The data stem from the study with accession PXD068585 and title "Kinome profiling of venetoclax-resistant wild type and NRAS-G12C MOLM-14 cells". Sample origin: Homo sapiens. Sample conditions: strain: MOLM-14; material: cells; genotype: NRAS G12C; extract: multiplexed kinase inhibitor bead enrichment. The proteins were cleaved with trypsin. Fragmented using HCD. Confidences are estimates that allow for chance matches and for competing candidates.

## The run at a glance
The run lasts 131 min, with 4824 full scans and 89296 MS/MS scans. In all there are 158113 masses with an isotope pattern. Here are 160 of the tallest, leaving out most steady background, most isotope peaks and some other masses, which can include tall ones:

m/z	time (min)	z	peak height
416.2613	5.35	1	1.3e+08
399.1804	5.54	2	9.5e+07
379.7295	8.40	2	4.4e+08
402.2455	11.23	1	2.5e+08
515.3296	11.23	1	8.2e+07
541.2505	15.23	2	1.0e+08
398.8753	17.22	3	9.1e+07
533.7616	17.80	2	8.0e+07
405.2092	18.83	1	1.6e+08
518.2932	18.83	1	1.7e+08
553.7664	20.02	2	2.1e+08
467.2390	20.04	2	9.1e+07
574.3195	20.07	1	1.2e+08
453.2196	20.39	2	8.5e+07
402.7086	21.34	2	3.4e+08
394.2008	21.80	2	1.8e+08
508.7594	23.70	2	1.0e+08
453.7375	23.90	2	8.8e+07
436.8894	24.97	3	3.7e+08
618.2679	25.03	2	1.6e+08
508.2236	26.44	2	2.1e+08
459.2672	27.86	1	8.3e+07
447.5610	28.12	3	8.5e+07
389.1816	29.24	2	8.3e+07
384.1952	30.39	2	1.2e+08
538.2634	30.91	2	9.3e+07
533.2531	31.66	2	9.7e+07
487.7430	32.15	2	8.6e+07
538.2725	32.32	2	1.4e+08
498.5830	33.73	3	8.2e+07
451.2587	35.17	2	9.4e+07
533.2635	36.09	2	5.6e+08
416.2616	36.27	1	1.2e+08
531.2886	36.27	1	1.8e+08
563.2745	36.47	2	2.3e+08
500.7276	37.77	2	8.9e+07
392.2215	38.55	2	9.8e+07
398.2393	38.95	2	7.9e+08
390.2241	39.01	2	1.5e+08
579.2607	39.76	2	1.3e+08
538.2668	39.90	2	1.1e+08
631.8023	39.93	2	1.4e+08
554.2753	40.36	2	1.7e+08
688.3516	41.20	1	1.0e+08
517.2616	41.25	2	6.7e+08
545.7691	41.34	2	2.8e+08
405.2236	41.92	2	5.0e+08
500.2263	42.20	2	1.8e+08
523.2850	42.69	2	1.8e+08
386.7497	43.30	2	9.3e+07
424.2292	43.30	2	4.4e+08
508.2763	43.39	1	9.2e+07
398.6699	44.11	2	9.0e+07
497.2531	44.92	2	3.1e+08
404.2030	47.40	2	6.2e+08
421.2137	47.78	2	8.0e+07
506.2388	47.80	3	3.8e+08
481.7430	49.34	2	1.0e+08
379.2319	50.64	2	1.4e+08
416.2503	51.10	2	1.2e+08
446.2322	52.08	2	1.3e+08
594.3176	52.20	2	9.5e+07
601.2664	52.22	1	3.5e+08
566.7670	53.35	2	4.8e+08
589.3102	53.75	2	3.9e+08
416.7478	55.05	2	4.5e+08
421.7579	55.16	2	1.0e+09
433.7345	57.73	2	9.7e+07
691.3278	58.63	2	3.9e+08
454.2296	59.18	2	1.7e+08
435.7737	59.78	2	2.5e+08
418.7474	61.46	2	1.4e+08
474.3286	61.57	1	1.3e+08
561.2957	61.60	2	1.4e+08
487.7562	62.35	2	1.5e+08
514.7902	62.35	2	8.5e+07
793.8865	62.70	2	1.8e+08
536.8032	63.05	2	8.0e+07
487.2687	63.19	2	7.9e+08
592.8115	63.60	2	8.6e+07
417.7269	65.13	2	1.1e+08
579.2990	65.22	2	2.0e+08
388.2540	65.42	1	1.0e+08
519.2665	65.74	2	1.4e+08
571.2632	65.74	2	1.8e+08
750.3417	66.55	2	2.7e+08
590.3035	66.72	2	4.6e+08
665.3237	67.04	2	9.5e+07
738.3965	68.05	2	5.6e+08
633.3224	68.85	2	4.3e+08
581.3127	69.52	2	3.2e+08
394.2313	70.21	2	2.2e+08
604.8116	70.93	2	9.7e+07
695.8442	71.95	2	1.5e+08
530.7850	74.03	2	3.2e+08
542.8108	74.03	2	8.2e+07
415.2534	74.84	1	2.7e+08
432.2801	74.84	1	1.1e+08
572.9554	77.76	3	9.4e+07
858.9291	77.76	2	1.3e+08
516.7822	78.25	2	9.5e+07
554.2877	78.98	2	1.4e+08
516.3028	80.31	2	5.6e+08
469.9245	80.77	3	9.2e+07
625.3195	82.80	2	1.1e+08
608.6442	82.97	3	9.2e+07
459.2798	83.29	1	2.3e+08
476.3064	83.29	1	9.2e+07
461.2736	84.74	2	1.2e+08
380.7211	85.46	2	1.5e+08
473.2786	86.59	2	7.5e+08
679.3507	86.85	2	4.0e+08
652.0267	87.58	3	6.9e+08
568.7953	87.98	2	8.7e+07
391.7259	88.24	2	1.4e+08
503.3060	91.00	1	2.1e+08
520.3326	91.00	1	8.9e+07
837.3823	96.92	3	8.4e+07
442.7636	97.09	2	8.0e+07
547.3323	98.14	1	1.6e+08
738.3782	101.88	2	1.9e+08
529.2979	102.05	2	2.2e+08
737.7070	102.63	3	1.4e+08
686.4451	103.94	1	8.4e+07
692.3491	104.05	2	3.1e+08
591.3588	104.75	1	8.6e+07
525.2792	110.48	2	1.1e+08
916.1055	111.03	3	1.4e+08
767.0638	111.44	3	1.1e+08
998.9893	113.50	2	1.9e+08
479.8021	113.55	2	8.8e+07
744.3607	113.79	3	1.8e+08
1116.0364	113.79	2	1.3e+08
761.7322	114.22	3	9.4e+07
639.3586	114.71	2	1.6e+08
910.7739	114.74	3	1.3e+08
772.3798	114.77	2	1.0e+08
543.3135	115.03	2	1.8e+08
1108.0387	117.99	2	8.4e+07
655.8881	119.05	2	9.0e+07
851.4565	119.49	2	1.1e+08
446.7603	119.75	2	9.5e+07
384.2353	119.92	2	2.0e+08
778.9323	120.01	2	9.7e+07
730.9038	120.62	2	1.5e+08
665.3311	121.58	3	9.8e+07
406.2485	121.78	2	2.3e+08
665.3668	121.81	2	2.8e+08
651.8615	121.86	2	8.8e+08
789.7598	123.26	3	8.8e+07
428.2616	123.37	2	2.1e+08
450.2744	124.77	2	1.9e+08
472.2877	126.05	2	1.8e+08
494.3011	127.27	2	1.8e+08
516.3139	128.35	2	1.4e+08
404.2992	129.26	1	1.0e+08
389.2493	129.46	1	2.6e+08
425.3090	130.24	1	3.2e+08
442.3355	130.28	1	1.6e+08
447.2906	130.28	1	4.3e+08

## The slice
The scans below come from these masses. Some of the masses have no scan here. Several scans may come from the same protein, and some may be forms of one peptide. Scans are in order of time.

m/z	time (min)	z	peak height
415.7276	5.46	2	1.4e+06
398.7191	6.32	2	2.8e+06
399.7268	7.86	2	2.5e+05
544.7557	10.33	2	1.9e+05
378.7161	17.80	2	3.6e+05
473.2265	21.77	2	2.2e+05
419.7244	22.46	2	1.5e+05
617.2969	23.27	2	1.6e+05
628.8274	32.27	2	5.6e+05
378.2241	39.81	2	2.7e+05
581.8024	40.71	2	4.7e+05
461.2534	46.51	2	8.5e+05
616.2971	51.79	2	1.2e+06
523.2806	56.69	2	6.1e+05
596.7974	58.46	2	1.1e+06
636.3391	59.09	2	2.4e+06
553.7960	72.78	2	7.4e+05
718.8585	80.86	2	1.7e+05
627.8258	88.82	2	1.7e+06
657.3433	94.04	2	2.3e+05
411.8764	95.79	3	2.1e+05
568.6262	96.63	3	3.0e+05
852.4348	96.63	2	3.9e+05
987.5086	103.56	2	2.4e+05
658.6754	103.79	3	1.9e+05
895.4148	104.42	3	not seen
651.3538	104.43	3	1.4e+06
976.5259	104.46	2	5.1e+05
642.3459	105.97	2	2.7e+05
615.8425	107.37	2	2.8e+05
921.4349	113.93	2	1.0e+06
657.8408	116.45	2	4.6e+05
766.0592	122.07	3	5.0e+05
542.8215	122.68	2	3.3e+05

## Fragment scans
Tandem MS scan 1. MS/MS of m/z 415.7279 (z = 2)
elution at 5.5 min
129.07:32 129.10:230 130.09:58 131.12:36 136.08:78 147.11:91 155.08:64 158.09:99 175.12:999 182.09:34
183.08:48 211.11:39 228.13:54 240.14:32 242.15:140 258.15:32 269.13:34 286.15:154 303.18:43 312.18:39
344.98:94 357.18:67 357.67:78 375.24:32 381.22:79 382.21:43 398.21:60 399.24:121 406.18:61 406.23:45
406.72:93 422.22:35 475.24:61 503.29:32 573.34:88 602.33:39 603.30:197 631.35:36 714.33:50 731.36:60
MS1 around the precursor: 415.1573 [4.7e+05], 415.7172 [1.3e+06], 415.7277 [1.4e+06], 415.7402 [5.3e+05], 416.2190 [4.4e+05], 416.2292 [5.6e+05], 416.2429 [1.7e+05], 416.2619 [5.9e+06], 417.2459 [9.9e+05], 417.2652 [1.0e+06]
First choice: QAQQTVR (very high, 98%)
Source protein: Stalled ribosome sensor GCN1 (GCN1, Q92616)
Fragment matches: y1-NH3+ = 158.09 | y1+ = 175.12 | b2-H2O+ = 182.09 | b2-NH3+ = 183.08 | y3+ = 375.24 | prec-H2O++ = 406.72 | y4+ = 503.29 | y5+ = 631.35

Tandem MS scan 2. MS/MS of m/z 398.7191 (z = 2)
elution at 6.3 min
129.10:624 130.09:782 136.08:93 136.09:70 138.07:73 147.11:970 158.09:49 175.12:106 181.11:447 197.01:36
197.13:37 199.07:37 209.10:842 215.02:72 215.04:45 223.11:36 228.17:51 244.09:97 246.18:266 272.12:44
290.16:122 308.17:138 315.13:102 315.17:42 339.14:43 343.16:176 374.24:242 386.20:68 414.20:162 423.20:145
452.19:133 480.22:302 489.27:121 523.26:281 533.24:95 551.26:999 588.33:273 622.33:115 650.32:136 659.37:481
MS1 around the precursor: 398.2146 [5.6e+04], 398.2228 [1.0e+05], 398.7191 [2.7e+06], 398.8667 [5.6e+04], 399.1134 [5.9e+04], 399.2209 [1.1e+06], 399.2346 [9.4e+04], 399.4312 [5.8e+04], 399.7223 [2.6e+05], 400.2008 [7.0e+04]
First choice: HAVDGAVK (very high, 99%)
Source protein: Stalled ribosome sensor GCN1 (GCN1, Q92616)
Fragment matches: y1-H2O+ = 129.10 | y1-NH3+ = 130.09 | y1+ = 147.11 | a2+ = 181.11 | b2+ = 209.10 | y2-H2O+ = 228.17 | int. DGA = 244.09 | y2+ = 246.18 | int. VDG = 272.12 | b3-H2O+ = 290.16 | b3+ = 308.17 | int. AVDG = 343.16 | y4+ = 374.24 | b4+ = 423.20 | b5+ = 480.22 | y5+ = 489.27 | a6+ = 523.26 | b6-H2O+ = 533.24 | b6+ = 551.26 | y6+ = 588.33 | a7+ = 622.33 | b7+ = 650.32 | y7+ = 659.37

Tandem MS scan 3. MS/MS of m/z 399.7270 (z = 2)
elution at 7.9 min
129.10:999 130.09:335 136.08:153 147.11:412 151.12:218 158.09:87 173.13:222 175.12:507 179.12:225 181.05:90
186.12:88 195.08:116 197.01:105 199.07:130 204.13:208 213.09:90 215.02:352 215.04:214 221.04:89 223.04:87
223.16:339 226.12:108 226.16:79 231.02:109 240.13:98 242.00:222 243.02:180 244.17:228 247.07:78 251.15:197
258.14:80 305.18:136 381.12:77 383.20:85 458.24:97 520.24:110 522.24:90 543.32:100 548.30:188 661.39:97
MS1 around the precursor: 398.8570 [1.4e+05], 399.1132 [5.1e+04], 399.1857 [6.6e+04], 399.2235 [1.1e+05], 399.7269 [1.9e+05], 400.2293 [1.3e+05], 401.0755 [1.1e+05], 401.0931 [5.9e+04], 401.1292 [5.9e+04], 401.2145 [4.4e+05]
First choice: HISGVTGK (very high, 99%)
Source protein: Stalled ribosome sensor GCN1 (GCN1, Q92616)
Fragment matches: y1-H2O+ = 129.10 | y1-NH3+ = 130.09 | y1+ = 147.11 | y2-H2O+ = 186.12 | y2+ = 204.13 | a2+ = 223.16 | int. ISG-H2O = 240.13 | b2+ = 251.15 | int. ISG = 258.14 | y3+ = 305.18 | y6+ = 548.30 | y7+ = 661.39

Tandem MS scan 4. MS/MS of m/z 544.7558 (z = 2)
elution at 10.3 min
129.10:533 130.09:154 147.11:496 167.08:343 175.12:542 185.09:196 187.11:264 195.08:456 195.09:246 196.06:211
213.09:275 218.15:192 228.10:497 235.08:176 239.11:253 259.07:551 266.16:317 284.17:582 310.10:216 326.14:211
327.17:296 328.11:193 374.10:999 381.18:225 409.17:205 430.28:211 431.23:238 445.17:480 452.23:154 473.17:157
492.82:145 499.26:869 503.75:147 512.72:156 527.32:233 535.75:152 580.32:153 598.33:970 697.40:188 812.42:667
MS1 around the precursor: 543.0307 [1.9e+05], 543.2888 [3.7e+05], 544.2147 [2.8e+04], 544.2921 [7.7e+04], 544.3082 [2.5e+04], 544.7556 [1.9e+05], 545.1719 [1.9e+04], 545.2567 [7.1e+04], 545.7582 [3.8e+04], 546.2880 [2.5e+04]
First choice: EM[Oxidation]DVVSQHK (very high, 99%)
Source protein: Stalled ribosome sensor GCN1 (GCN1, Q92616)
Fragment matches: y1-H2O+ = 129.10 | y1-NH3+ = 130.09 | y1+ = 147.11 | int. VS = 187.11 | b2-CH4SO+ = 213.09 | b2-H2O+ = 259.07 | y2-H2O+ = 266.16 | y2+ = 284.17 | b3-CH4SO+ = 328.11 | b3-H2O+ = 374.10 | int. VSQH = 452.23 | b4-H2O+ = 473.17 | y4+ = 499.26 | prec-H2O++ = 535.75 | y5-H2O+ = 580.32 | y5+ = 598.33 | y6+ = 697.40 | y7+ = 812.42

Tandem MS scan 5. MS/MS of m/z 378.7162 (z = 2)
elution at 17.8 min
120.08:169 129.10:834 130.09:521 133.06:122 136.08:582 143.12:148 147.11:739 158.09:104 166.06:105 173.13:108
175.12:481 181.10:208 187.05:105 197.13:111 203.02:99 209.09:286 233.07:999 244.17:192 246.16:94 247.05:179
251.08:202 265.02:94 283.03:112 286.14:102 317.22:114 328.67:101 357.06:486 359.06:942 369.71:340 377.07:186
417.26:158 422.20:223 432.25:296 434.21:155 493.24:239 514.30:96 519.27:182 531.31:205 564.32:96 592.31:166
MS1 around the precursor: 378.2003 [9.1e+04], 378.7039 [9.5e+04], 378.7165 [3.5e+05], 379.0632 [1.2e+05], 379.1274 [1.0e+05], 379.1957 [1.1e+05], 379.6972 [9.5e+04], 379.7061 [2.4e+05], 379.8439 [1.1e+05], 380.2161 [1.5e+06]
First choice: QPVDAVK (very high, 98%)
Source protein: Bromodomain-containing protein 4 (BRD4, O60885) (or a close relative)
Fragment matches: y1-H2O+ = 129.10 | y1-NH3+ = 130.09 | y1+ = 147.11 | b2-NH3+ = 209.09 | int. VDA = 286.14 | y3+ = 317.22 | prec-H2O++ = 369.71 | b4-H2O+ = 422.20 | y4+ = 432.25 | b5-H2O+ = 493.24 | y5-NH3+ = 514.30 | y5+ = 531.31 | b6-H2O+ = 592.31

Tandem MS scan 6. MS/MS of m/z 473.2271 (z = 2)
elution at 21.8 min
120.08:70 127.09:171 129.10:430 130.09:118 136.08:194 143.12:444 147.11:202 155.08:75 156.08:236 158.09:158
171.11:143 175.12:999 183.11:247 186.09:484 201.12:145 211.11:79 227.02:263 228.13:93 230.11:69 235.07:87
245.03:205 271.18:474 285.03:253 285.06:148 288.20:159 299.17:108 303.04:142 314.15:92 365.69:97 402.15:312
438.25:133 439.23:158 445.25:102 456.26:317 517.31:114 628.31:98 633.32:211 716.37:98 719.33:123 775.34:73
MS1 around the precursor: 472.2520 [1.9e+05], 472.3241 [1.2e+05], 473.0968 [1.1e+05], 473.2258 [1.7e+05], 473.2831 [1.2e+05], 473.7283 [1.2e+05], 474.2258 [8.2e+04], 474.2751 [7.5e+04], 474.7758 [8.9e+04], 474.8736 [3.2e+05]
First choice: AVM[Oxidation]SNLSAH (moderate, 80%)
Source protein: Stalled ribosome sensor GCN1 (GCN1, Q92616), if the peptide is right
Fragment matches: a2+ = 143.12 | y1+ = 156.08 | b2+ = 171.11 | y3+ = 314.15 | y6+ = 628.31 | y7+ = 775.34

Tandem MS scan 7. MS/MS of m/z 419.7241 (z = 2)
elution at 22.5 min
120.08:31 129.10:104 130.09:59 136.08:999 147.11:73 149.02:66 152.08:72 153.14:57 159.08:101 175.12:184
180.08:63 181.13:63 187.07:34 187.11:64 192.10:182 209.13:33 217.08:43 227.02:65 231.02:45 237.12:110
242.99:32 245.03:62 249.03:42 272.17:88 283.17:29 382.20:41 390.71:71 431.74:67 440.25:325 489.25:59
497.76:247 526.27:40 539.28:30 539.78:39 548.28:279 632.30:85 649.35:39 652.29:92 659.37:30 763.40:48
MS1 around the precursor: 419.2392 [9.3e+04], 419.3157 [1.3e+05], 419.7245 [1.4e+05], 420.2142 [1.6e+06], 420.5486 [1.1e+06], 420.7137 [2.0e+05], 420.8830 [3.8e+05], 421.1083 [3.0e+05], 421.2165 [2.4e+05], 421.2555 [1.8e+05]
First choice: unidentified

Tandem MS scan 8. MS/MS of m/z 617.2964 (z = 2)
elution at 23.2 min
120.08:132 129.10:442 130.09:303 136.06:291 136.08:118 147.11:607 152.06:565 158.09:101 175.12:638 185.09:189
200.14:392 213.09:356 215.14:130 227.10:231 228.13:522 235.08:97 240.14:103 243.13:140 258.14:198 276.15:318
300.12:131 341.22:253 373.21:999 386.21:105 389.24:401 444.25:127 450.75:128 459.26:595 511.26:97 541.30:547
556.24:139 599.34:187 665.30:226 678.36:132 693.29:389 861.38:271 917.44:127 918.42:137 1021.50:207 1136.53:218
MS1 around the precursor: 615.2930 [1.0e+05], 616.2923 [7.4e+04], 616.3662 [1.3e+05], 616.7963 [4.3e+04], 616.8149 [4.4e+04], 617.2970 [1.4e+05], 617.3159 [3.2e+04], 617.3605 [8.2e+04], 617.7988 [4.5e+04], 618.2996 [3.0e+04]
First choice: PDSQQHPAPEK (very high, 99%)
Source protein: Bromodomain-containing protein 4 (BRD4, O60885)
Fragment matches: y1-H2O+ = 129.10 | y1-NH3+ = 130.09 | y1+ = 147.11 | a2+ = 185.09 | b2+ = 213.09 | int. PE = 227.10 | y2-H2O+ = 258.14 | y2+ = 276.15 | b3+ = 300.12 | y3+ = 373.21 | y4+ = 444.25 | y9++ = 511.26 | y5+ = 541.30 | b5+ = 556.24 | a6+ = 665.30 | y6+ = 678.36 | b6+ = 693.29 | b8+ = 861.38 | y9+ = 1021.50 | y10+ = 1136.53

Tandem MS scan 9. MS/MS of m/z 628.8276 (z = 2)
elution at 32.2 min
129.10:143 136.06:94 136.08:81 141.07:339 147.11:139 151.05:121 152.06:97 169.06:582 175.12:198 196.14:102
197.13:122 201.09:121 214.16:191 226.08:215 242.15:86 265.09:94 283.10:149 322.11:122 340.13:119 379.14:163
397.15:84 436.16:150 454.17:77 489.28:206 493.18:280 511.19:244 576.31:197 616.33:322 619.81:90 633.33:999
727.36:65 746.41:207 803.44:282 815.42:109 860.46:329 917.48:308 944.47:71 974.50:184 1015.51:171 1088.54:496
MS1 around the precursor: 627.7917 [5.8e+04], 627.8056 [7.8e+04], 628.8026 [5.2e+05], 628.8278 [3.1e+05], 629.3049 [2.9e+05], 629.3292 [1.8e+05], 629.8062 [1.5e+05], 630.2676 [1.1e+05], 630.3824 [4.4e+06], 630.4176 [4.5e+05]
First choice: QLAEAQPEATAK (high, 90%)
Source protein: Stalled ribosome sensor GCN1 (GCN1, Q92616)
Fragment matches: y1-H2O+ = 129.10 | y1+ = 147.11 | a2+ = 214.16 | b2+ = 242.15 | y6+ = 616.33 | y7-NH3+ = 727.36 | y8+ = 815.42 | y9+ = 944.47 | y10+ = 1015.51

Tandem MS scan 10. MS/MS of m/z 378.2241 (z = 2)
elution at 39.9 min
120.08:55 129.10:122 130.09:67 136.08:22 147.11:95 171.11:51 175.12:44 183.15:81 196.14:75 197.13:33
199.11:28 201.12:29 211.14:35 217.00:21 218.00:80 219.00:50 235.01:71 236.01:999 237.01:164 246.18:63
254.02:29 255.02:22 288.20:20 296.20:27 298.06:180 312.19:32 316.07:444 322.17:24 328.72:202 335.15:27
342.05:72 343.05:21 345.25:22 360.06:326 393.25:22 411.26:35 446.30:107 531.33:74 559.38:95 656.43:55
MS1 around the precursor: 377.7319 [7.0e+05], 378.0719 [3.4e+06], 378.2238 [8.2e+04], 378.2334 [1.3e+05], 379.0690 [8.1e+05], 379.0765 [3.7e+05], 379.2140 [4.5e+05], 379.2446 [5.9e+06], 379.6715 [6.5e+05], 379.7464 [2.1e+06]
First choice: [Gln->pyro-Glu]-QIGSVIR (high, 90%)
Source protein: Stalled ribosome sensor GCN1 (GCN1, Q92616)
Fragment matches: y1+ = 175.12 | a2+ = 197.13 | y2+ = 288.20 | y5+ = 531.33

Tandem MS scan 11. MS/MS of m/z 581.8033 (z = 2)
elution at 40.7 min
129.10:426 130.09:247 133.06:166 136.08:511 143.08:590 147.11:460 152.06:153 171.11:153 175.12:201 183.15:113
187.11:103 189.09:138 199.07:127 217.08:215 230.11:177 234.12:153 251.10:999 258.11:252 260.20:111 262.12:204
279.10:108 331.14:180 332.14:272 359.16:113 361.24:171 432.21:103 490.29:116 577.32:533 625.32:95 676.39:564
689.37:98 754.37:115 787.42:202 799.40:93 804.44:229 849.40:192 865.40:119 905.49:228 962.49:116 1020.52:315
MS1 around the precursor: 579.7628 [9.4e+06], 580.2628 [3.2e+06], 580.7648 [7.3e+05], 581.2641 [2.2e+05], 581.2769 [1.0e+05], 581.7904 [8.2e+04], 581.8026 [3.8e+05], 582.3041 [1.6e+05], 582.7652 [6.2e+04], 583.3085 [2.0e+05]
First choice: AADTQVSETLK (very high, 99%)
Source protein: Stalled ribosome sensor GCN1 (GCN1, Q92616)
Fragment matches: y1-H2O+ = 129.10 | y1-NH3+ = 130.09 | b2+ = 143.08 | y1+ = 147.11 | int. VS = 187.11 | int. DT-CO = 189.09 | int. DT-H2O = 199.07 | int. DT = 217.08 | a3+ = 230.11 | b3+ = 258.11 | y2+ = 260.20 | b4+ = 359.16 | y3+ = 361.24 | y4+ = 490.29 | y5+ = 577.32 | y6+ = 676.39 | y7-NH3+ = 787.42 | y7+ = 804.44 | y8+ = 905.49 | y9+ = 1020.52

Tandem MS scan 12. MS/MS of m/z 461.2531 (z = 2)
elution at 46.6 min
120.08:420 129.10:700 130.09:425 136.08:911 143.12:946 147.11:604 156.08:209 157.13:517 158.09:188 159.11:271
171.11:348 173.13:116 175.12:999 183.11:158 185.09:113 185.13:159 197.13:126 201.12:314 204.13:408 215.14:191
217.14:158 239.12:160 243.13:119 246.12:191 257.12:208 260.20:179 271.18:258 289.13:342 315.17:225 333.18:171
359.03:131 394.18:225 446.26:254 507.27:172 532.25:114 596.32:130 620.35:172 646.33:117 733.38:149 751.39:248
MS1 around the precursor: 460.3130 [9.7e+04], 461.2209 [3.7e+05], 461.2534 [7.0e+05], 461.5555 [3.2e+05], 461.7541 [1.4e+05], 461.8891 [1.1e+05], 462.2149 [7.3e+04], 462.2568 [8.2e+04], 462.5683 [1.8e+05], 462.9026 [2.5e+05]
First choice: AVMLLHTH (very high, 99%)
Source protein: Stalled ribosome sensor GCN1 (GCN1, Q92616)
Fragment matches: a2+ = 143.12 | y1+ = 156.08 | b2+ = 171.11 | y2-H2O+ = 239.12 | y2+ = 257.12 | y3+ = 394.18 | y4+ = 507.27 | y5+ = 620.35 | y6-H2O+ = 733.38 | y6+ = 751.39

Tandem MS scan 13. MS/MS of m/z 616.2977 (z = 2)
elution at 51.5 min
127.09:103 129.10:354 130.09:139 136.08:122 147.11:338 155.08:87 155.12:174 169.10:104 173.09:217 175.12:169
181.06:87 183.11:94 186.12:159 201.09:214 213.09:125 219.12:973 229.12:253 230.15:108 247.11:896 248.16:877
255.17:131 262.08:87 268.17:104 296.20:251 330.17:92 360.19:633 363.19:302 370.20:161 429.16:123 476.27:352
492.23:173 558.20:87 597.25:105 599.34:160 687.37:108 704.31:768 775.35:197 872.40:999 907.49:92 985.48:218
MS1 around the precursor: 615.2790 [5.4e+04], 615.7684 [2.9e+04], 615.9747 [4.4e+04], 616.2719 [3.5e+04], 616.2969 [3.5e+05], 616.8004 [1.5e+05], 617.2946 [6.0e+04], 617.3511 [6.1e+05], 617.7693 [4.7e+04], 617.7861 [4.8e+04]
First choice: M[Oxidation]VLPAPDTDEK (very high, 99%)
Source protein: Stalled ribosome sensor GCN1 (GCN1, Q92616)
Fragment matches: y1-H2O+ = 129.10 | y1-NH3+ = 130.09 | y1+ = 147.11 | int. PA = 169.10 | b2-CH4SO+ = 183.11 | int. PD = 213.09 | a2+ = 219.12 | b2+ = 247.11 | b3-CH4SO+ = 296.20 | b3+ = 360.19 | int. PDTD = 429.16 | y4+ = 492.23 | int. PDTDE = 558.20 | int. PAPDTD = 597.25 | y6+ = 704.31 | y7+ = 775.35 | y8+ = 872.40 | y9+ = 985.48

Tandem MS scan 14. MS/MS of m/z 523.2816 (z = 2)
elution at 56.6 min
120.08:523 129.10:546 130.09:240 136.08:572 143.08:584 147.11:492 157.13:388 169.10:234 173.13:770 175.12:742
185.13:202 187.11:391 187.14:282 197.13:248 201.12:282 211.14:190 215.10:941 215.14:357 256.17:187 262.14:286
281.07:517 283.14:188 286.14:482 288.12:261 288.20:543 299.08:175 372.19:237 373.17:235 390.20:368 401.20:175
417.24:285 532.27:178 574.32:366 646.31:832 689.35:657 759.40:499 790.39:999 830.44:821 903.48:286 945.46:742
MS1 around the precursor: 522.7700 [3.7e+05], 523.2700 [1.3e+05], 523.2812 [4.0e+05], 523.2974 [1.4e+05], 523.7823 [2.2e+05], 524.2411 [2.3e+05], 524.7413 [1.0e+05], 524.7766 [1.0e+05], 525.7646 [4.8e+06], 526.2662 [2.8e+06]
First choice: AALTDAIQDK (very high, 99%)
Source protein: Stalled ribosome sensor GCN1 (GCN1, Q92616)
Fragment matches: y1-H2O+ = 129.10 | y1-NH3+ = 130.09 | b2+ = 143.08 | y1+ = 147.11 | b3+ = 256.17 | y2+ = 262.14 | int. TDA = 288.12 | y3-H2O+ = 372.19 | y3-NH3+ = 373.17 | y3+ = 390.20 | int. ALTD = 401.20 | y5+ = 574.32 | y6+ = 689.35 | y7+ = 790.39 | y8+ = 903.48

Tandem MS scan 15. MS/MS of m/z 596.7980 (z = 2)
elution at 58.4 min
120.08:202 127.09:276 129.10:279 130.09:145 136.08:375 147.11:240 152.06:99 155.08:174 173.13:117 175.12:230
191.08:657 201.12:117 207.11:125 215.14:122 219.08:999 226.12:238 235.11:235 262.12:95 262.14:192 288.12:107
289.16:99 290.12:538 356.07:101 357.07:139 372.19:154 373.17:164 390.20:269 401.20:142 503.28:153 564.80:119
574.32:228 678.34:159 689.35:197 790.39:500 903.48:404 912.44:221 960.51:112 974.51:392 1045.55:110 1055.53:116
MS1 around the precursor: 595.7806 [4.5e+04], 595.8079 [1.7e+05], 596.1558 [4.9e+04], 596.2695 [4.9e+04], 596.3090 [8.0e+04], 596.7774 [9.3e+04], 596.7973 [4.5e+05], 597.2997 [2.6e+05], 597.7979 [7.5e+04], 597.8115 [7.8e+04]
Relative to scan 14, this peptide measures about 147.03 Da heavier. Recurring here: scan 14's y1+, y2+, y3+, y5+, y6+, y7+ and y8+. Moved by the same mass: scan 14's b2+ to 290.12 (b3+ here).
First choice: M[Oxidation]AALTDAIQDK (very high, 99%)
Source protein: Stalled ribosome sensor GCN1 (GCN1, Q92616)
Fragment matches: y1-H2O+ = 129.10 | y1-NH3+ = 130.09 | y1+ = 147.11 | b2-CH4SO+ = 155.08 | a2+ = 191.08 | int. LT = 215.14 | b2+ = 219.08 | b3-CH4SO+ = 226.12 | a3+ = 262.12 | y2+ = 262.14 | int. TDA = 288.12 | b3+ = 290.12 | y3-H2O+ = 372.19 | y3-NH3+ = 373.17 | y3+ = 390.20 | int. ALTD = 401.20 | y4+ = 503.28 | prec-CH4SO++ = 564.80 | y5+ = 574.32 | y6+ = 689.35 | y7+ = 790.39 | y8+ = 903.48 | y9+ = 974.51 | y10+ = 1045.55

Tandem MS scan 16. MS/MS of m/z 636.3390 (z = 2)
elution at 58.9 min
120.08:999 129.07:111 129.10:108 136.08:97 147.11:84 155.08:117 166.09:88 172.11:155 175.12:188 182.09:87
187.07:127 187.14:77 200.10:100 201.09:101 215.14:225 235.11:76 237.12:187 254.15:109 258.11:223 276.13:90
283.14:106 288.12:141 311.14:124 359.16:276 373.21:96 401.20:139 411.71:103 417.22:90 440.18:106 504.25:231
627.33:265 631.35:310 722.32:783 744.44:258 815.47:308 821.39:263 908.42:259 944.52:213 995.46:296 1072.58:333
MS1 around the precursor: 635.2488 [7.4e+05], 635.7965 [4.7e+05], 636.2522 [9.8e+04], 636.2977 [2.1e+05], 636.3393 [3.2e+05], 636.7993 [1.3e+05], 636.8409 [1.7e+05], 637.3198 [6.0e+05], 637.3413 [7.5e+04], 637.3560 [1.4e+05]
First choice: QAGAEALSQAVAR (very high, 99%)
Source protein: Stalled ribosome sensor GCN1 (GCN1, Q92616)
Fragment matches: a2+ = 172.11 | y1+ = 175.12 | b2-H2O+ = 182.09 | b2+ = 200.10 | int. GAE = 258.11 | b4-NH3+ = 311.14 | int. EALS = 401.20 | b5-NH3+ = 440.18 | prec-H2O++ = 627.33 | y6+ = 631.35 | y7+ = 744.44 | y8+ = 815.47 | y9+ = 944.52 | y11+ = 1072.58
Probably co-isolated: GAFSSVSMSGGAGR (2+, m/z 635.80): b2+ = 129.07 | b3+ = 276.13 | y5+ = 417.22 | y6+ = 504.25 | y8+ = 722.32 | y9+ = 821.39 | y10+ = 908.42 | y11+ = 995.46

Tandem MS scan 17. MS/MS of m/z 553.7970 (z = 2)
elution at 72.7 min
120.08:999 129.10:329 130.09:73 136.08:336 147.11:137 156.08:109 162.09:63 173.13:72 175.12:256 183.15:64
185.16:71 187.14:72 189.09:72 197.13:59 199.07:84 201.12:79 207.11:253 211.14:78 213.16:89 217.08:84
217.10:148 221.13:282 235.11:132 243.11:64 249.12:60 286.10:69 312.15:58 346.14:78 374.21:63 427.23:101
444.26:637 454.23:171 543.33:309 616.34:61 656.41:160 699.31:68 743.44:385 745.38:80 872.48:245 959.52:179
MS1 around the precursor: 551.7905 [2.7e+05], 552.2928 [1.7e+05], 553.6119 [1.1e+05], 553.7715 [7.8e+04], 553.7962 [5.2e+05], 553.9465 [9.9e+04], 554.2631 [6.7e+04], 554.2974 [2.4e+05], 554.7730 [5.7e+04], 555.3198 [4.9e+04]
First choice: FSESLVPTAR (very high, 99%)
Source protein: Stalled ribosome sensor GCN1 (GCN1, Q92616)
Fragment matches: immonium F = 120.08 | int. SL-CO = 173.13 | y1+ = 175.12 | int. LV-CO = 185.16 | int. SE-CO = 189.09 | int. VP = 197.13 | int. SE-H2O = 199.07 | int. SL = 201.12 | a2+ = 207.11 | int. LV = 213.16 | int. SE = 217.08 | b2-H2O+ = 217.10 | b2+ = 235.11 | b3-H2O+ = 346.14 | y4-NH3+ = 427.23 | y4+ = 444.26 | y5+ = 543.33 | y6+ = 656.41 | y7+ = 743.44 | y8+ = 872.48 | y9+ = 959.52

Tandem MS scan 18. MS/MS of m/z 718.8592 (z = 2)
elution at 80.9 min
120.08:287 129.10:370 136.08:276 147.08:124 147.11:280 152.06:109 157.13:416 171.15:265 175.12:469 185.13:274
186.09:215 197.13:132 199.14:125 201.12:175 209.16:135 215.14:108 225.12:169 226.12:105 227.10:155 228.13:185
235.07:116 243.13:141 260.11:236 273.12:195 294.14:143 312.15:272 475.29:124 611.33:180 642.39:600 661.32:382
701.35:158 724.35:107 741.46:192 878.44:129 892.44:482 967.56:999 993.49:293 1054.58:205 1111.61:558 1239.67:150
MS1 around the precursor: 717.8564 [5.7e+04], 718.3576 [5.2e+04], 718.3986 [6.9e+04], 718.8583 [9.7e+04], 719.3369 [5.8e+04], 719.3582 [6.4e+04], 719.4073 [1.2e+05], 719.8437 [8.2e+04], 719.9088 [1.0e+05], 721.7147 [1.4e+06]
First choice: AIMQTPAGELYDK (high, 85%)
Source protein: Stalled ribosome sensor GCN1 (GCN1, Q92616)
Fragment matches: y1-H2O+ = 129.10 | immonium Y = 136.08 | y1+ = 147.11 | a2+ = 157.13 | b2+ = 185.13 | int. PAG = 226.12 | y6+ = 724.35 | y8+ = 892.44 | y9+ = 993.49

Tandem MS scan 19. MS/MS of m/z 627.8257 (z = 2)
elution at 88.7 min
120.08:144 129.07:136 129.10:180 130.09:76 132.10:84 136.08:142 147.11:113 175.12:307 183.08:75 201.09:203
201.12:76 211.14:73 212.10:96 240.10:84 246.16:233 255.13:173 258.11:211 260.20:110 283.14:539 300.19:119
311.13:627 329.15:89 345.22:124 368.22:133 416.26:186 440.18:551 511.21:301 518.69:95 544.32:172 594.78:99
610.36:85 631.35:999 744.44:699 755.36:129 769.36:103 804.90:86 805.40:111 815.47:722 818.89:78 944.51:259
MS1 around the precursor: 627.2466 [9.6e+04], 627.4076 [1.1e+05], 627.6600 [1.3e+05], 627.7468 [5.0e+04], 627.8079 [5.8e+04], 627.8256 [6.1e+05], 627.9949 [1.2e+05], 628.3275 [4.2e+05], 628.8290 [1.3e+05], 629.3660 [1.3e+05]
Against scan 16, the neutral mass is about 17.03 Da lighter. The peaks in common include scan 16's y1+, y6+, y7+, y8+ and y9+. Shifted by that mass: scan 16's b2+ to 183.08.
First choice: [Gln->pyro-Glu]-QAGAEALSQAVAR (very high, 99%)
Source protein: Stalled ribosome sensor GCN1 (GCN1, Q92616)
Fragment matches: int. AG = 129.07 | y1+ = 175.12 | b2+ = 183.08 | int. AE = 201.09 | int. LS = 201.12 | a3+ = 212.10 | b3+ = 240.10 | y2+ = 246.16 | int. GAE = 258.11 | a4+ = 283.14 | b4+ = 311.13 | int. AGAE = 329.15 | y3+ = 345.22 | y4+ = 416.26 | b5+ = 440.18 | b6+ = 511.21 | y5+ = 544.32 | y6+ = 631.35 | y7+ = 744.44 | y8+ = 815.47 | y9+ = 944.51

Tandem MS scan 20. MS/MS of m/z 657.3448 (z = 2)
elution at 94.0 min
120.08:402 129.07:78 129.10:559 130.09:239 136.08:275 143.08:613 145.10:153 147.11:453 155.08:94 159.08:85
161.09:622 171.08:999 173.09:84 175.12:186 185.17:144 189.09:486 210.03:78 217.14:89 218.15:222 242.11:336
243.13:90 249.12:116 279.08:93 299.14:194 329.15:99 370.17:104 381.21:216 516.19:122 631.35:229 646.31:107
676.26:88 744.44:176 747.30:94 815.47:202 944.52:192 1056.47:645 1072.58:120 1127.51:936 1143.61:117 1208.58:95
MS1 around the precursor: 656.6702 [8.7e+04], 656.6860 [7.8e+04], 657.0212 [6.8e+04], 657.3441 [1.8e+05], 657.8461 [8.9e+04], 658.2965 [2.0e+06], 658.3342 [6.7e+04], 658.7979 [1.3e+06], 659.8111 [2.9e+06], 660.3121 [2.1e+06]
Compared with scan 16, the neutral mass is about 42.01 Da heavier. Recurring here: scan 16's y1+, y6+, y7+, y8+, y9+ and y11+. Shifted by that mass: that scan's b2+ to 242.11.
First choice: [Acetyl]-QAGAEALSQAVAR (high, 90%)
Source protein: Stalled ribosome sensor GCN1 (GCN1, Q92616)
Fragment matches: a1+ = 143.08 | b1+ = 171.08 | y1+ = 175.12 | b2+ = 242.11 | b3+ = 299.14 | int. AGAE = 329.15 | b4+ = 370.17 | y6+ = 631.35 | y7+ = 744.44 | y8+ = 815.47 | y9+ = 944.52 | y11+ = 1072.58 | y12+ = 1143.61

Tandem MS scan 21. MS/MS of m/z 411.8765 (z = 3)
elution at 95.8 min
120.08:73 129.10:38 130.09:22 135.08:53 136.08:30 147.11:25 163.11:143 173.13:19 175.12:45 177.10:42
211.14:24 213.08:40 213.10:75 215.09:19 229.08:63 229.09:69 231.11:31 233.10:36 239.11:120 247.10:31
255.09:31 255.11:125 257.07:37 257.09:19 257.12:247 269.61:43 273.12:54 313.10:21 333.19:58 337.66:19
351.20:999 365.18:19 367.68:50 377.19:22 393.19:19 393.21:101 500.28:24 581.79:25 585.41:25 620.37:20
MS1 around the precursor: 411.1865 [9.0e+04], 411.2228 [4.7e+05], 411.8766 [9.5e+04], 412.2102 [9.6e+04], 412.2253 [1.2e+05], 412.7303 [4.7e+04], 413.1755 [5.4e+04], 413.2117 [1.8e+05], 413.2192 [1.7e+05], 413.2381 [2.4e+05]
First choice: ASLLDPVPEVR and a calcium ion in place of two protons (+37.947 Da), position not fixed by the fragments (very low, 30%)
Source protein: Stalled ribosome sensor GCN1 (GCN1, Q92616), if the peptide is right
Fragment matches: y1+ = 175.12 | y4+ = 500.28 | y10++ = 581.79

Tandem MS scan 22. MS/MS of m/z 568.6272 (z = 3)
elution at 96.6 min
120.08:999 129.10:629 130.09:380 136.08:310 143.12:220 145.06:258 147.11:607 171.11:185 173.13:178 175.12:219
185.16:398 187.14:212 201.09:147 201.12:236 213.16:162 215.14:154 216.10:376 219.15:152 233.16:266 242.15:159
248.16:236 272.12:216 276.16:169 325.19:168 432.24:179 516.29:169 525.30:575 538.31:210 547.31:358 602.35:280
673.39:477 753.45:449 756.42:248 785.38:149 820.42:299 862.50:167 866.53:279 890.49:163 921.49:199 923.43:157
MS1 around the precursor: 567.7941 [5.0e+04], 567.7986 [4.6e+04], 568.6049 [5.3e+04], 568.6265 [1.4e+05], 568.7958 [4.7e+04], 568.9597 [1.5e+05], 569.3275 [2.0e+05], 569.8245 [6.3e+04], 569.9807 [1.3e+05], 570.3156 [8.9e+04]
First choice: SGAAQGLAEVM[Oxidation]AGLGVEK (very high, 99%)
Source protein: Stalled ribosome sensor GCN1 (GCN1, Q92616)
Fragment matches: y1-H2O+ = 129.10 | y1-NH3+ = 130.09 | b2+ = 145.06 | y1+ = 147.11 | b3+ = 216.10 | int. GLA = 242.15 | y2+ = 276.16 | y4+ = 432.24 | y6+ = 602.35 | y7+ = 673.39 | y8-CH4SO+ = 756.42 | b9+ = 785.38 | y8+ = 820.42

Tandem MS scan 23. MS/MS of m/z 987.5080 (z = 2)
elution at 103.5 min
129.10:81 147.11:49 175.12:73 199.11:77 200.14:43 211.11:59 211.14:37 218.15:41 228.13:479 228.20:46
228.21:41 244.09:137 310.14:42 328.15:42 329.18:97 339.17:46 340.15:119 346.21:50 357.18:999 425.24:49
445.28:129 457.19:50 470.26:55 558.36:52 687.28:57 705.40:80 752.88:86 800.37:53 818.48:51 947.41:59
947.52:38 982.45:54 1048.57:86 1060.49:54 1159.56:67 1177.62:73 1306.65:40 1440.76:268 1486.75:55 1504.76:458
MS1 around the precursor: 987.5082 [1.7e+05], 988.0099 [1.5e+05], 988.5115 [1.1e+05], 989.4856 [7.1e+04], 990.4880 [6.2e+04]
First choice: INELPTEETEIM[Oxidation]IVQAK (very high, 99%)
Source protein: Bromodomain-containing protein 4 (BRD4, O60885)
Fragment matches: y1-H2O+ = 129.10 | y1+ = 147.11 | int. PT = 199.11 | a2+ = 200.14 | b2-NH3+ = 211.11 | int. LP = 211.14 | y2+ = 218.15 | b2+ = 228.13 | int. NE = 244.09 | int. PTE-H2O = 310.14 | int. PTE = 328.15 | a3+ = 329.18 | b3-H2O+ = 339.17 | b3-NH3+ = 340.15 | y3+ = 346.21 | b3+ = 357.18 | y4+ = 445.28 | int. PTEE = 457.19 | b4+ = 470.26 | y5+ = 558.36 | int. PTEETE = 687.28 | y6+ = 705.40 | y13++ = 752.88 | y7+ = 818.48 | y8+ = 947.52 | y9+ = 1048.57 | y10+ = 1177.62 | y11+ = 1306.65 | y13-CH4SO+ = 1440.76 | y13-H2O+ = 1486.75 | y13+ = 1504.76

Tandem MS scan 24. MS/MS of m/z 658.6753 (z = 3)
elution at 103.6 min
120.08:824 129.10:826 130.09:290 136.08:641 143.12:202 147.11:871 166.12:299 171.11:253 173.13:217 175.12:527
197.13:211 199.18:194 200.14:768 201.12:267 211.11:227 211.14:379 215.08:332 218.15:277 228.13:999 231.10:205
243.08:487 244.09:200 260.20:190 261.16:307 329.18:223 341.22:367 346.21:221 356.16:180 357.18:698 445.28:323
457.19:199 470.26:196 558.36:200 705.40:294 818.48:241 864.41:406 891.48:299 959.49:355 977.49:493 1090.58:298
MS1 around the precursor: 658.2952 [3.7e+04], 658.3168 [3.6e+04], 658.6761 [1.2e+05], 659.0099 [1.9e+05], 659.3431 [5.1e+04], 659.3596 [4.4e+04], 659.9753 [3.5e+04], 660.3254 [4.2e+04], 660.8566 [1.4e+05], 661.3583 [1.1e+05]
The same neutral mass as scan 23, in a different charge state and at about the same time. The peaks in common include that scan's b4+, y1+, y2+, y3+, y4+, y5+, y6+ and y7+.
First choice: INELPTEETEIM[Oxidation]IVQAK (very high, 99%)
Source protein: Bromodomain-containing protein 4 (BRD4, O60885)
Fragment matches: y1-H2O+ = 129.10 | y1-NH3+ = 130.09 | y1+ = 147.11 | a2+ = 200.14 | y2-NH3+ = 201.12 | b2-NH3+ = 211.11 | int. LP = 211.14 | y2+ = 218.15 | b2+ = 228.13 | int. TE = 231.10 | int. NE = 244.09 | a3+ = 329.18 | int. IVQ = 341.22 | y3+ = 346.21 | b3+ = 357.18 | y4+ = 445.28 | int. PTEE = 457.19 | b4+ = 470.26 | y5+ = 558.36 | y6+ = 705.40 | y7+ = 818.48

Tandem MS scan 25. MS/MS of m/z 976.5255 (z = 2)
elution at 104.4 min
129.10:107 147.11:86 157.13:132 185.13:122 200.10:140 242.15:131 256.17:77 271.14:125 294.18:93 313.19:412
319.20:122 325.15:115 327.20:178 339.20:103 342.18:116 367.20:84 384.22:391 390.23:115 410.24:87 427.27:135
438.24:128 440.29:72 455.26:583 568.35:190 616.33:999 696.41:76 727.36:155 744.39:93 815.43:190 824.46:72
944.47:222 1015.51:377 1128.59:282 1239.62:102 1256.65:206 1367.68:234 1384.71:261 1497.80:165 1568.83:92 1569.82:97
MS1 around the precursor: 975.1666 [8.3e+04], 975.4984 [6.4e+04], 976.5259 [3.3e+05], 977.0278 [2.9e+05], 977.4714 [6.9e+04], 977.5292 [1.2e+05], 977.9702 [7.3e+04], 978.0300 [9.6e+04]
Compared with scan 9, the neutral mass is about 695.40 Da heavier. Shared peaks include scan 9's y1+, y6+, y8+, y9+ and y10+.
First choice: ALQAAIQQLAEAQPEATAK (very high, 99%)
Source protein: Stalled ribosome sensor GCN1 (GCN1, Q92616)
Fragment matches: y1-H2O+ = 129.10 | y1+ = 147.11 | a2+ = 157.13 | b2+ = 185.13 | int. QA = 200.10 | int. LQ = 242.15 | int. AAI = 256.17 | int. QAA = 271.14 | b3+ = 313.19 | y3+ = 319.20 | b4-NH3+ = 367.20 | b4+ = 384.22 | y4+ = 390.23 | a5+ = 427.27 | b5-NH3+ = 438.24 | b5+ = 455.26 | b6+ = 568.35 | y6+ = 616.33 | b7+ = 696.41 | y7-NH3+ = 727.36 | y7+ = 744.39 | y8+ = 815.43 | b8+ = 824.46 | y9+ = 944.47 | y10+ = 1015.51 | y11+ = 1128.59 | y12-NH3+ = 1239.62 | y12+ = 1256.65 | y13-NH3+ = 1367.68 | y13+ = 1384.71 | y14+ = 1497.80 | y15+ = 1568.83

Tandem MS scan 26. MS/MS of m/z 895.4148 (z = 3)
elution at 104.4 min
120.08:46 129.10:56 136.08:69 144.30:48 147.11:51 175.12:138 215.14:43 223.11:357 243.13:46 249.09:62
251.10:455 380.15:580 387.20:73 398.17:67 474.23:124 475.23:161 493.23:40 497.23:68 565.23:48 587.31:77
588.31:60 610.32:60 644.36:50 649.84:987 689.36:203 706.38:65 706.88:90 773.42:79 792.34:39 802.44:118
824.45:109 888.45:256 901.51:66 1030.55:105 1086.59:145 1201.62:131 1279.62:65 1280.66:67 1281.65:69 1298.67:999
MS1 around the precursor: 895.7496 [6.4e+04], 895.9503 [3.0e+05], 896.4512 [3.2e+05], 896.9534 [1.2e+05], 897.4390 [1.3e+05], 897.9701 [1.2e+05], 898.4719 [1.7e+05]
First choice: M[Oxidation]TTQSPLNQSSMNAM[Oxidation]GSLSVLSPDR (moderate, 70%) or M[Oxidation]TTQSPLNQSSM[Oxidation]NAMGSLSVLSPDR (very low, 20%)
Same sequence; the site is what is uncertain.
Source protein: Stalled ribosome sensor GCN1 (GCN1, Q92616)
Fragment matches under the best match: y1+ = 175.12 | b2+ = 249.09 | y3+ = 387.20 | y4+ = 474.23 | b5+ = 565.23 | y5+ = 587.31 | y7+ = 773.42 | y10+ = 1030.55 | y13-CH4SO+ = 1298.67

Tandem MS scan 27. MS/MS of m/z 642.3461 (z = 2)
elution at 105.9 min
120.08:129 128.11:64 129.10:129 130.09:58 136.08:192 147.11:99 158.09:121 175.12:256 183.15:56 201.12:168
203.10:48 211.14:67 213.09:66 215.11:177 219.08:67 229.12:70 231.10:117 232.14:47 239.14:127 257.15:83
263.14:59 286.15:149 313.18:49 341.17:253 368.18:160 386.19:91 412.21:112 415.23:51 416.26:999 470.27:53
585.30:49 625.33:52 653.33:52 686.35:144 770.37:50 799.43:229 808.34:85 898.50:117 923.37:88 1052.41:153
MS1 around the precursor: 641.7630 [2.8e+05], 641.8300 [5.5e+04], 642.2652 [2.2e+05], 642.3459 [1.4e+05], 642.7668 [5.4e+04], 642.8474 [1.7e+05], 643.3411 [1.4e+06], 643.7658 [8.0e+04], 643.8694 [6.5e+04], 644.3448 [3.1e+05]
First choice: [Acetyl]-LTEVLTDSHVK (high, 85%)
Source protein: Stalled ribosome sensor GCN1 (GCN1, Q92616)
Fragment matches: a1+ = 128.11 | y1-H2O+ = 129.10 | y1-NH3+ = 130.09 | y1+ = 147.11 | b2-H2O+ = 239.14 | b2+ = 257.15 | b3-H2O+ = 368.18 | b3+ = 386.19 | y4+ = 470.27 | y5+ = 585.30 | y6+ = 686.35 | y7+ = 799.43 | y8+ = 898.50

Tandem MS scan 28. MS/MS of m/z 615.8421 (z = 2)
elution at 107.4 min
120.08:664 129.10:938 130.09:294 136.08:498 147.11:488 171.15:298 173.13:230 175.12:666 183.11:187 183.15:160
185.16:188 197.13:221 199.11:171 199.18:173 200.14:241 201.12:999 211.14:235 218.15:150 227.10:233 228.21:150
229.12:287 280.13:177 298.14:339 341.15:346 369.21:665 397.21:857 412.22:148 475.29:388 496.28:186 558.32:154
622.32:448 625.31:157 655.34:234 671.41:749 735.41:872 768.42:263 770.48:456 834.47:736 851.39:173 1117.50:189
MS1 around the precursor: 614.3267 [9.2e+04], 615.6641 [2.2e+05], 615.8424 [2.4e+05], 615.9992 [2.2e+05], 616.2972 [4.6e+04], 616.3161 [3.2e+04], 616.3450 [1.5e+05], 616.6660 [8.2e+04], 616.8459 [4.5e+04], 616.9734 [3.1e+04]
First choice: [Gln->pyro-Glu]-QSVVVLM[Oxidation]GSLAK (very high, 99%)
Source protein: Stalled ribosome sensor GCN1 (GCN1, Q92616)
Fragment matches: y1-H2O+ = 129.10 | y1-NH3+ = 130.09 | y1+ = 147.11 | y2-H2O+ = 200.14 | y2-NH3+ = 201.12 | y2+ = 218.15 | b3-H2O+ = 280.13 | b3+ = 298.14 | a4+ = 369.21 | b4+ = 397.21 | y5+ = 475.29 | b5+ = 496.28 | y6-CH4SO+ = 558.32 | y6+ = 622.32 | y7-CH4SO+ = 671.41 | y7+ = 735.41 | y8-CH4SO+ = 770.48 | y8+ = 834.47

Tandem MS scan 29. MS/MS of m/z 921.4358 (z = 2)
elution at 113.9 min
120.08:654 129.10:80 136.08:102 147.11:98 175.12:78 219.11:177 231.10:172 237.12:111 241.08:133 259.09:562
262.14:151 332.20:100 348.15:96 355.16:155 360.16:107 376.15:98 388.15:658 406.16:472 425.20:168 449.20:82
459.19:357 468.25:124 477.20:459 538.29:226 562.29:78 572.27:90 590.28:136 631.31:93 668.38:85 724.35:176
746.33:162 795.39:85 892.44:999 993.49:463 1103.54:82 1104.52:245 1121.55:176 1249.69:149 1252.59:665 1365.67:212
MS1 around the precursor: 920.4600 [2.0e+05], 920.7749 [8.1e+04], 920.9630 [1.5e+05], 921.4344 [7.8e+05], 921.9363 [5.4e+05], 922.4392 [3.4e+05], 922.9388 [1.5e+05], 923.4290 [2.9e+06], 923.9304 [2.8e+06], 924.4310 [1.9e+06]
Against scan 18, this peptide measures about 405.15 Da heavier. Shared peaks include scan 18's y1+, y6+, y8+ and y9+. Moved by the same mass: that scan's b2+ to 590.28 (b5+ here).
First choice: EEFAIMQTPAGELYDK (very high, 99%)
Source protein: Stalled ribosome sensor GCN1 (GCN1, Q92616)
Fragment matches: immonium F = 120.08 | y1-H2O+ = 129.10 | immonium Y = 136.08 | y1+ = 147.11 | int. FA = 219.11 | a2+ = 231.10 | b2-H2O+ = 241.08 | b2+ = 259.09 | y2+ = 262.14 | int. FAI = 332.20 | int. EFA = 348.15 | int. PAGE = 355.16 | b3-H2O+ = 388.15 | b3+ = 406.16 | y3+ = 425.20 | a4+ = 449.20 | b4-H2O+ = 459.19 | int. PAGEL = 468.25 | b4+ = 477.20 | y4+ = 538.29 | a5+ = 562.29 | b5-H2O+ = 572.27 | b5+ = 590.28 | int. PAGELY = 631.31 | y6+ = 724.35 | y7+ = 795.39 | y8+ = 892.44 | y9+ = 993.49 | y10-H2O+ = 1103.54 | y10-NH3+ = 1104.52 | y10+ = 1121.55 | y11+ = 1252.59 | y12+ = 1365.67

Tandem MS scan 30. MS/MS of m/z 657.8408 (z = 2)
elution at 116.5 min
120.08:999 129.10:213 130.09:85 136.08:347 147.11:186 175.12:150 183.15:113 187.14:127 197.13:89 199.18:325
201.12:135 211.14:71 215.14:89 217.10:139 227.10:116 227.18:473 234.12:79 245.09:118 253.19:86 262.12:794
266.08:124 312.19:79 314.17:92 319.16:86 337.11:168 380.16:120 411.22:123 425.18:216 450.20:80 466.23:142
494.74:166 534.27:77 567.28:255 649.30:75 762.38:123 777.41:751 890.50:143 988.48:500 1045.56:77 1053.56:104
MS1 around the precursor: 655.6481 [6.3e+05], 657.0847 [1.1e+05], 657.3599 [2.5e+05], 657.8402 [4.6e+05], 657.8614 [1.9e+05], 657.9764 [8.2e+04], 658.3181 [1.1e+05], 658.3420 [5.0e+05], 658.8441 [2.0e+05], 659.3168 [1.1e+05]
First choice: FNYLPITFGDK (very high, 99%)
Source protein: Stalled ribosome sensor GCN1 (GCN1, Q92616)
Fragment matches: immonium F = 120.08 | y1-H2O+ = 129.10 | y1-NH3+ = 130.09 | immonium Y = 136.08 | y1+ = 147.11 | int. LP-CO = 183.15 | int. IT-CO = 187.14 | int. IT-H2O = 197.13 | int. LP = 211.14 | int. IT = 215.14 | a2+ = 234.12 | b2-NH3+ = 245.09 | b2+ = 262.12 | int. PIT = 312.19 | y3+ = 319.16 | b3+ = 425.18 | y4+ = 466.23 | y5+ = 567.28 | y7+ = 777.41 | y8+ = 890.50 | y9+ = 1053.56

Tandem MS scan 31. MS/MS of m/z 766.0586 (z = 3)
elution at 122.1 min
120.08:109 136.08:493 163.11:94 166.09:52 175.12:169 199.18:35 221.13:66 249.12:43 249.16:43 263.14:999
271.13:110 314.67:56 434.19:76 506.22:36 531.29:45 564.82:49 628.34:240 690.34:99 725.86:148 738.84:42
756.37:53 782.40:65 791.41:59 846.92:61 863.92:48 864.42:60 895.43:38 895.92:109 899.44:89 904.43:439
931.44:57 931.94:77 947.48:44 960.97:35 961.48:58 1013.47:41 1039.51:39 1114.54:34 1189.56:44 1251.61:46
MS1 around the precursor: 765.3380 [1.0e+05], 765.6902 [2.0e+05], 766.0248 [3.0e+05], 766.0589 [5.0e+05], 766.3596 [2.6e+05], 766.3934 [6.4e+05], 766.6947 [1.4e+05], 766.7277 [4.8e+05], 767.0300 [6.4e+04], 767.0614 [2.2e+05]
First choice: TFEQLHSTIGHQALEDILPF (very high, 99%)
Source protein: Stalled ribosome sensor GCN1 (GCN1, Q92616)
Fragment matches: immonium F = 120.08 | y1+ = 166.09 | a2+ = 221.13 | b2+ = 249.12 | y2+ = 263.14 | b4+ = 506.22 | b12++ = 690.34 | b13++ = 725.86 | b6+ = 756.37 | b14++ = 782.40 | b15++ = 846.92 | b16-H2O++ = 895.43 | b16-NH3++ = 895.92 | b16++ = 904.43 | b17++ = 960.97 | b17++ M+1 = 961.48 | b9-H2O+ = 1039.51 | b10+ = 1114.54 | b11+ = 1251.61

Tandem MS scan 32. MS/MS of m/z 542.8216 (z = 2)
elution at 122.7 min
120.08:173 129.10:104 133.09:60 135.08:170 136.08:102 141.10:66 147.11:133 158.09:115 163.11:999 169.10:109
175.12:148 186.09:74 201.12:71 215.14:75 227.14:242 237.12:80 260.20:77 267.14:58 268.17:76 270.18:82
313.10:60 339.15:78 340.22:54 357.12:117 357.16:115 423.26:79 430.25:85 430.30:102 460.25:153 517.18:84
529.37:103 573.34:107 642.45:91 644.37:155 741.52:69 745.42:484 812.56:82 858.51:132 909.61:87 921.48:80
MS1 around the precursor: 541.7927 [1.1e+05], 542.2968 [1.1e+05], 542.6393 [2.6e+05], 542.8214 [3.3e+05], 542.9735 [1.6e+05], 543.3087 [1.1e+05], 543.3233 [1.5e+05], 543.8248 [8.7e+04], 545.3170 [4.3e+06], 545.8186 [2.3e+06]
First choice: [Acetyl]-AIITALGVER (high, 85%)
Source protein: Stalled ribosome sensor GCN1 (GCN1, Q92616)
Fragment matches: y1-NH3+ = 158.09 | y1+ = 175.12 | b2+ = 227.14 | int. LGV = 270.18 | b3+ = 340.22 | b4-H2O+ = 423.26 | y4+ = 460.25 | y5+ = 573.34 | y6+ = 644.37 | y7+ = 745.42 | y8+ = 858.51

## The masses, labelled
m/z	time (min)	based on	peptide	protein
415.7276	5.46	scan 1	QAQQTVR	GCN1
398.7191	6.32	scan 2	HAVDGAVK	GCN1
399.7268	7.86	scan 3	HISGVTGK	GCN1
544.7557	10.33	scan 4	EM[Oxidation]DVVSQHK	GCN1
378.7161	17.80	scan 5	QPVDAVK	BRD4 (or a close relative)
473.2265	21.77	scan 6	AVM[Oxidation]SNLSAH (uncertain)	GCN1, if the peptide is right
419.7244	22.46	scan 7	unknown	-
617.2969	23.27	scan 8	PDSQQHPAPEK	BRD4
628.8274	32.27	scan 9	QLAEAQPEATAK	GCN1
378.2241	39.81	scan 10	[Gln->pyro-Glu]-QIGSVIR	GCN1
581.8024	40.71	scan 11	AADTQVSETLK	GCN1
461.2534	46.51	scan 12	AVMLLHTH	GCN1
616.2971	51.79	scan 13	M[Oxidation]VLPAPDTDEK	GCN1
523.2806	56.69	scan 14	AALTDAIQDK	GCN1
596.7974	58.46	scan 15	M[Oxidation]AALTDAIQDK	GCN1
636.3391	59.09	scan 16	QAGAEALSQAVAR	GCN1
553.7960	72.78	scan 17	FSESLVPTAR	GCN1
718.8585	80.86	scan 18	AIMQTPAGELYDK	GCN1
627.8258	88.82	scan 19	[Gln->pyro-Glu]-QAGAEALSQAVAR	GCN1
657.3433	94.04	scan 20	[Acetyl]-QAGAEALSQAVAR	GCN1
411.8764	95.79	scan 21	ASLLDPVPEVR plus a calcium ion in place of two protons (+37.947 Da), site not determined (only a guess)	GCN1, if the peptide is right
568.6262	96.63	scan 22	SGAAQGLAEVM[Oxidation]AGLGVEK	GCN1
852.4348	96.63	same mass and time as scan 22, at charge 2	SGAAQGLAEVM[Oxidation]AGLGVEK	GCN1
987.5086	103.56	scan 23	INELPTEETEIM[Oxidation]IVQAK	BRD4
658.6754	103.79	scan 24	INELPTEETEIM[Oxidation]IVQAK	BRD4
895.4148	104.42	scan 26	M[Oxidation]TTQSPLNQSSMNAM[Oxidation]GSLSVLSPDR (site uncertain)	GCN1
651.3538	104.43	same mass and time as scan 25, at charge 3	ALQAAIQQLAEAQPEATAK	GCN1
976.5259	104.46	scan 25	ALQAAIQQLAEAQPEATAK	GCN1
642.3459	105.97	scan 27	[Acetyl]-LTEVLTDSHVK	GCN1
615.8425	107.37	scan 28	[Gln->pyro-Glu]-QSVVVLM[Oxidation]GSLAK	GCN1
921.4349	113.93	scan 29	EEFAIMQTPAGELYDK	GCN1
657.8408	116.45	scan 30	FNYLPITFGDK	GCN1
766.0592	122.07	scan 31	TFEQLHSTIGHQALEDILPF	GCN1
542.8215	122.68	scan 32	[Acetyl]-AIITALGVER	GCN1

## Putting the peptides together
- Scans 1, 2, 3, 4, 9, 10, 11, 12, 13, 14, 15, 16, 17, 18, 19, 20, 22, 25, 26, 27, 28, 29, 30, 31 and 32: 23 peptides of Stalled ribosome sensor GCN1 (GCN1, Q92616). These scans cover residues 2-12, 69-87, 160-167, 212-220, 583-589, 713-737, 761-776, 950-957, 1111-1121, 1177-1189, 1317-1328, 1419-1429, 1543-1553, 1564-1570, 1714-1731, 1760-1770, 1845-1852, 1872-1881, 2002-2011 and 2028-2047 of its 2671 residues. Scans 6 and 21 may belong here too.
- Scans 5, 8, 23 and 24: 3 peptides of Bromodomain-containing protein 4 (BRD4, O60885). These scans cover residues 85-91, 161-177 and 336-346 of its 1362 residues. 1 of the peptides could also come from a close relative.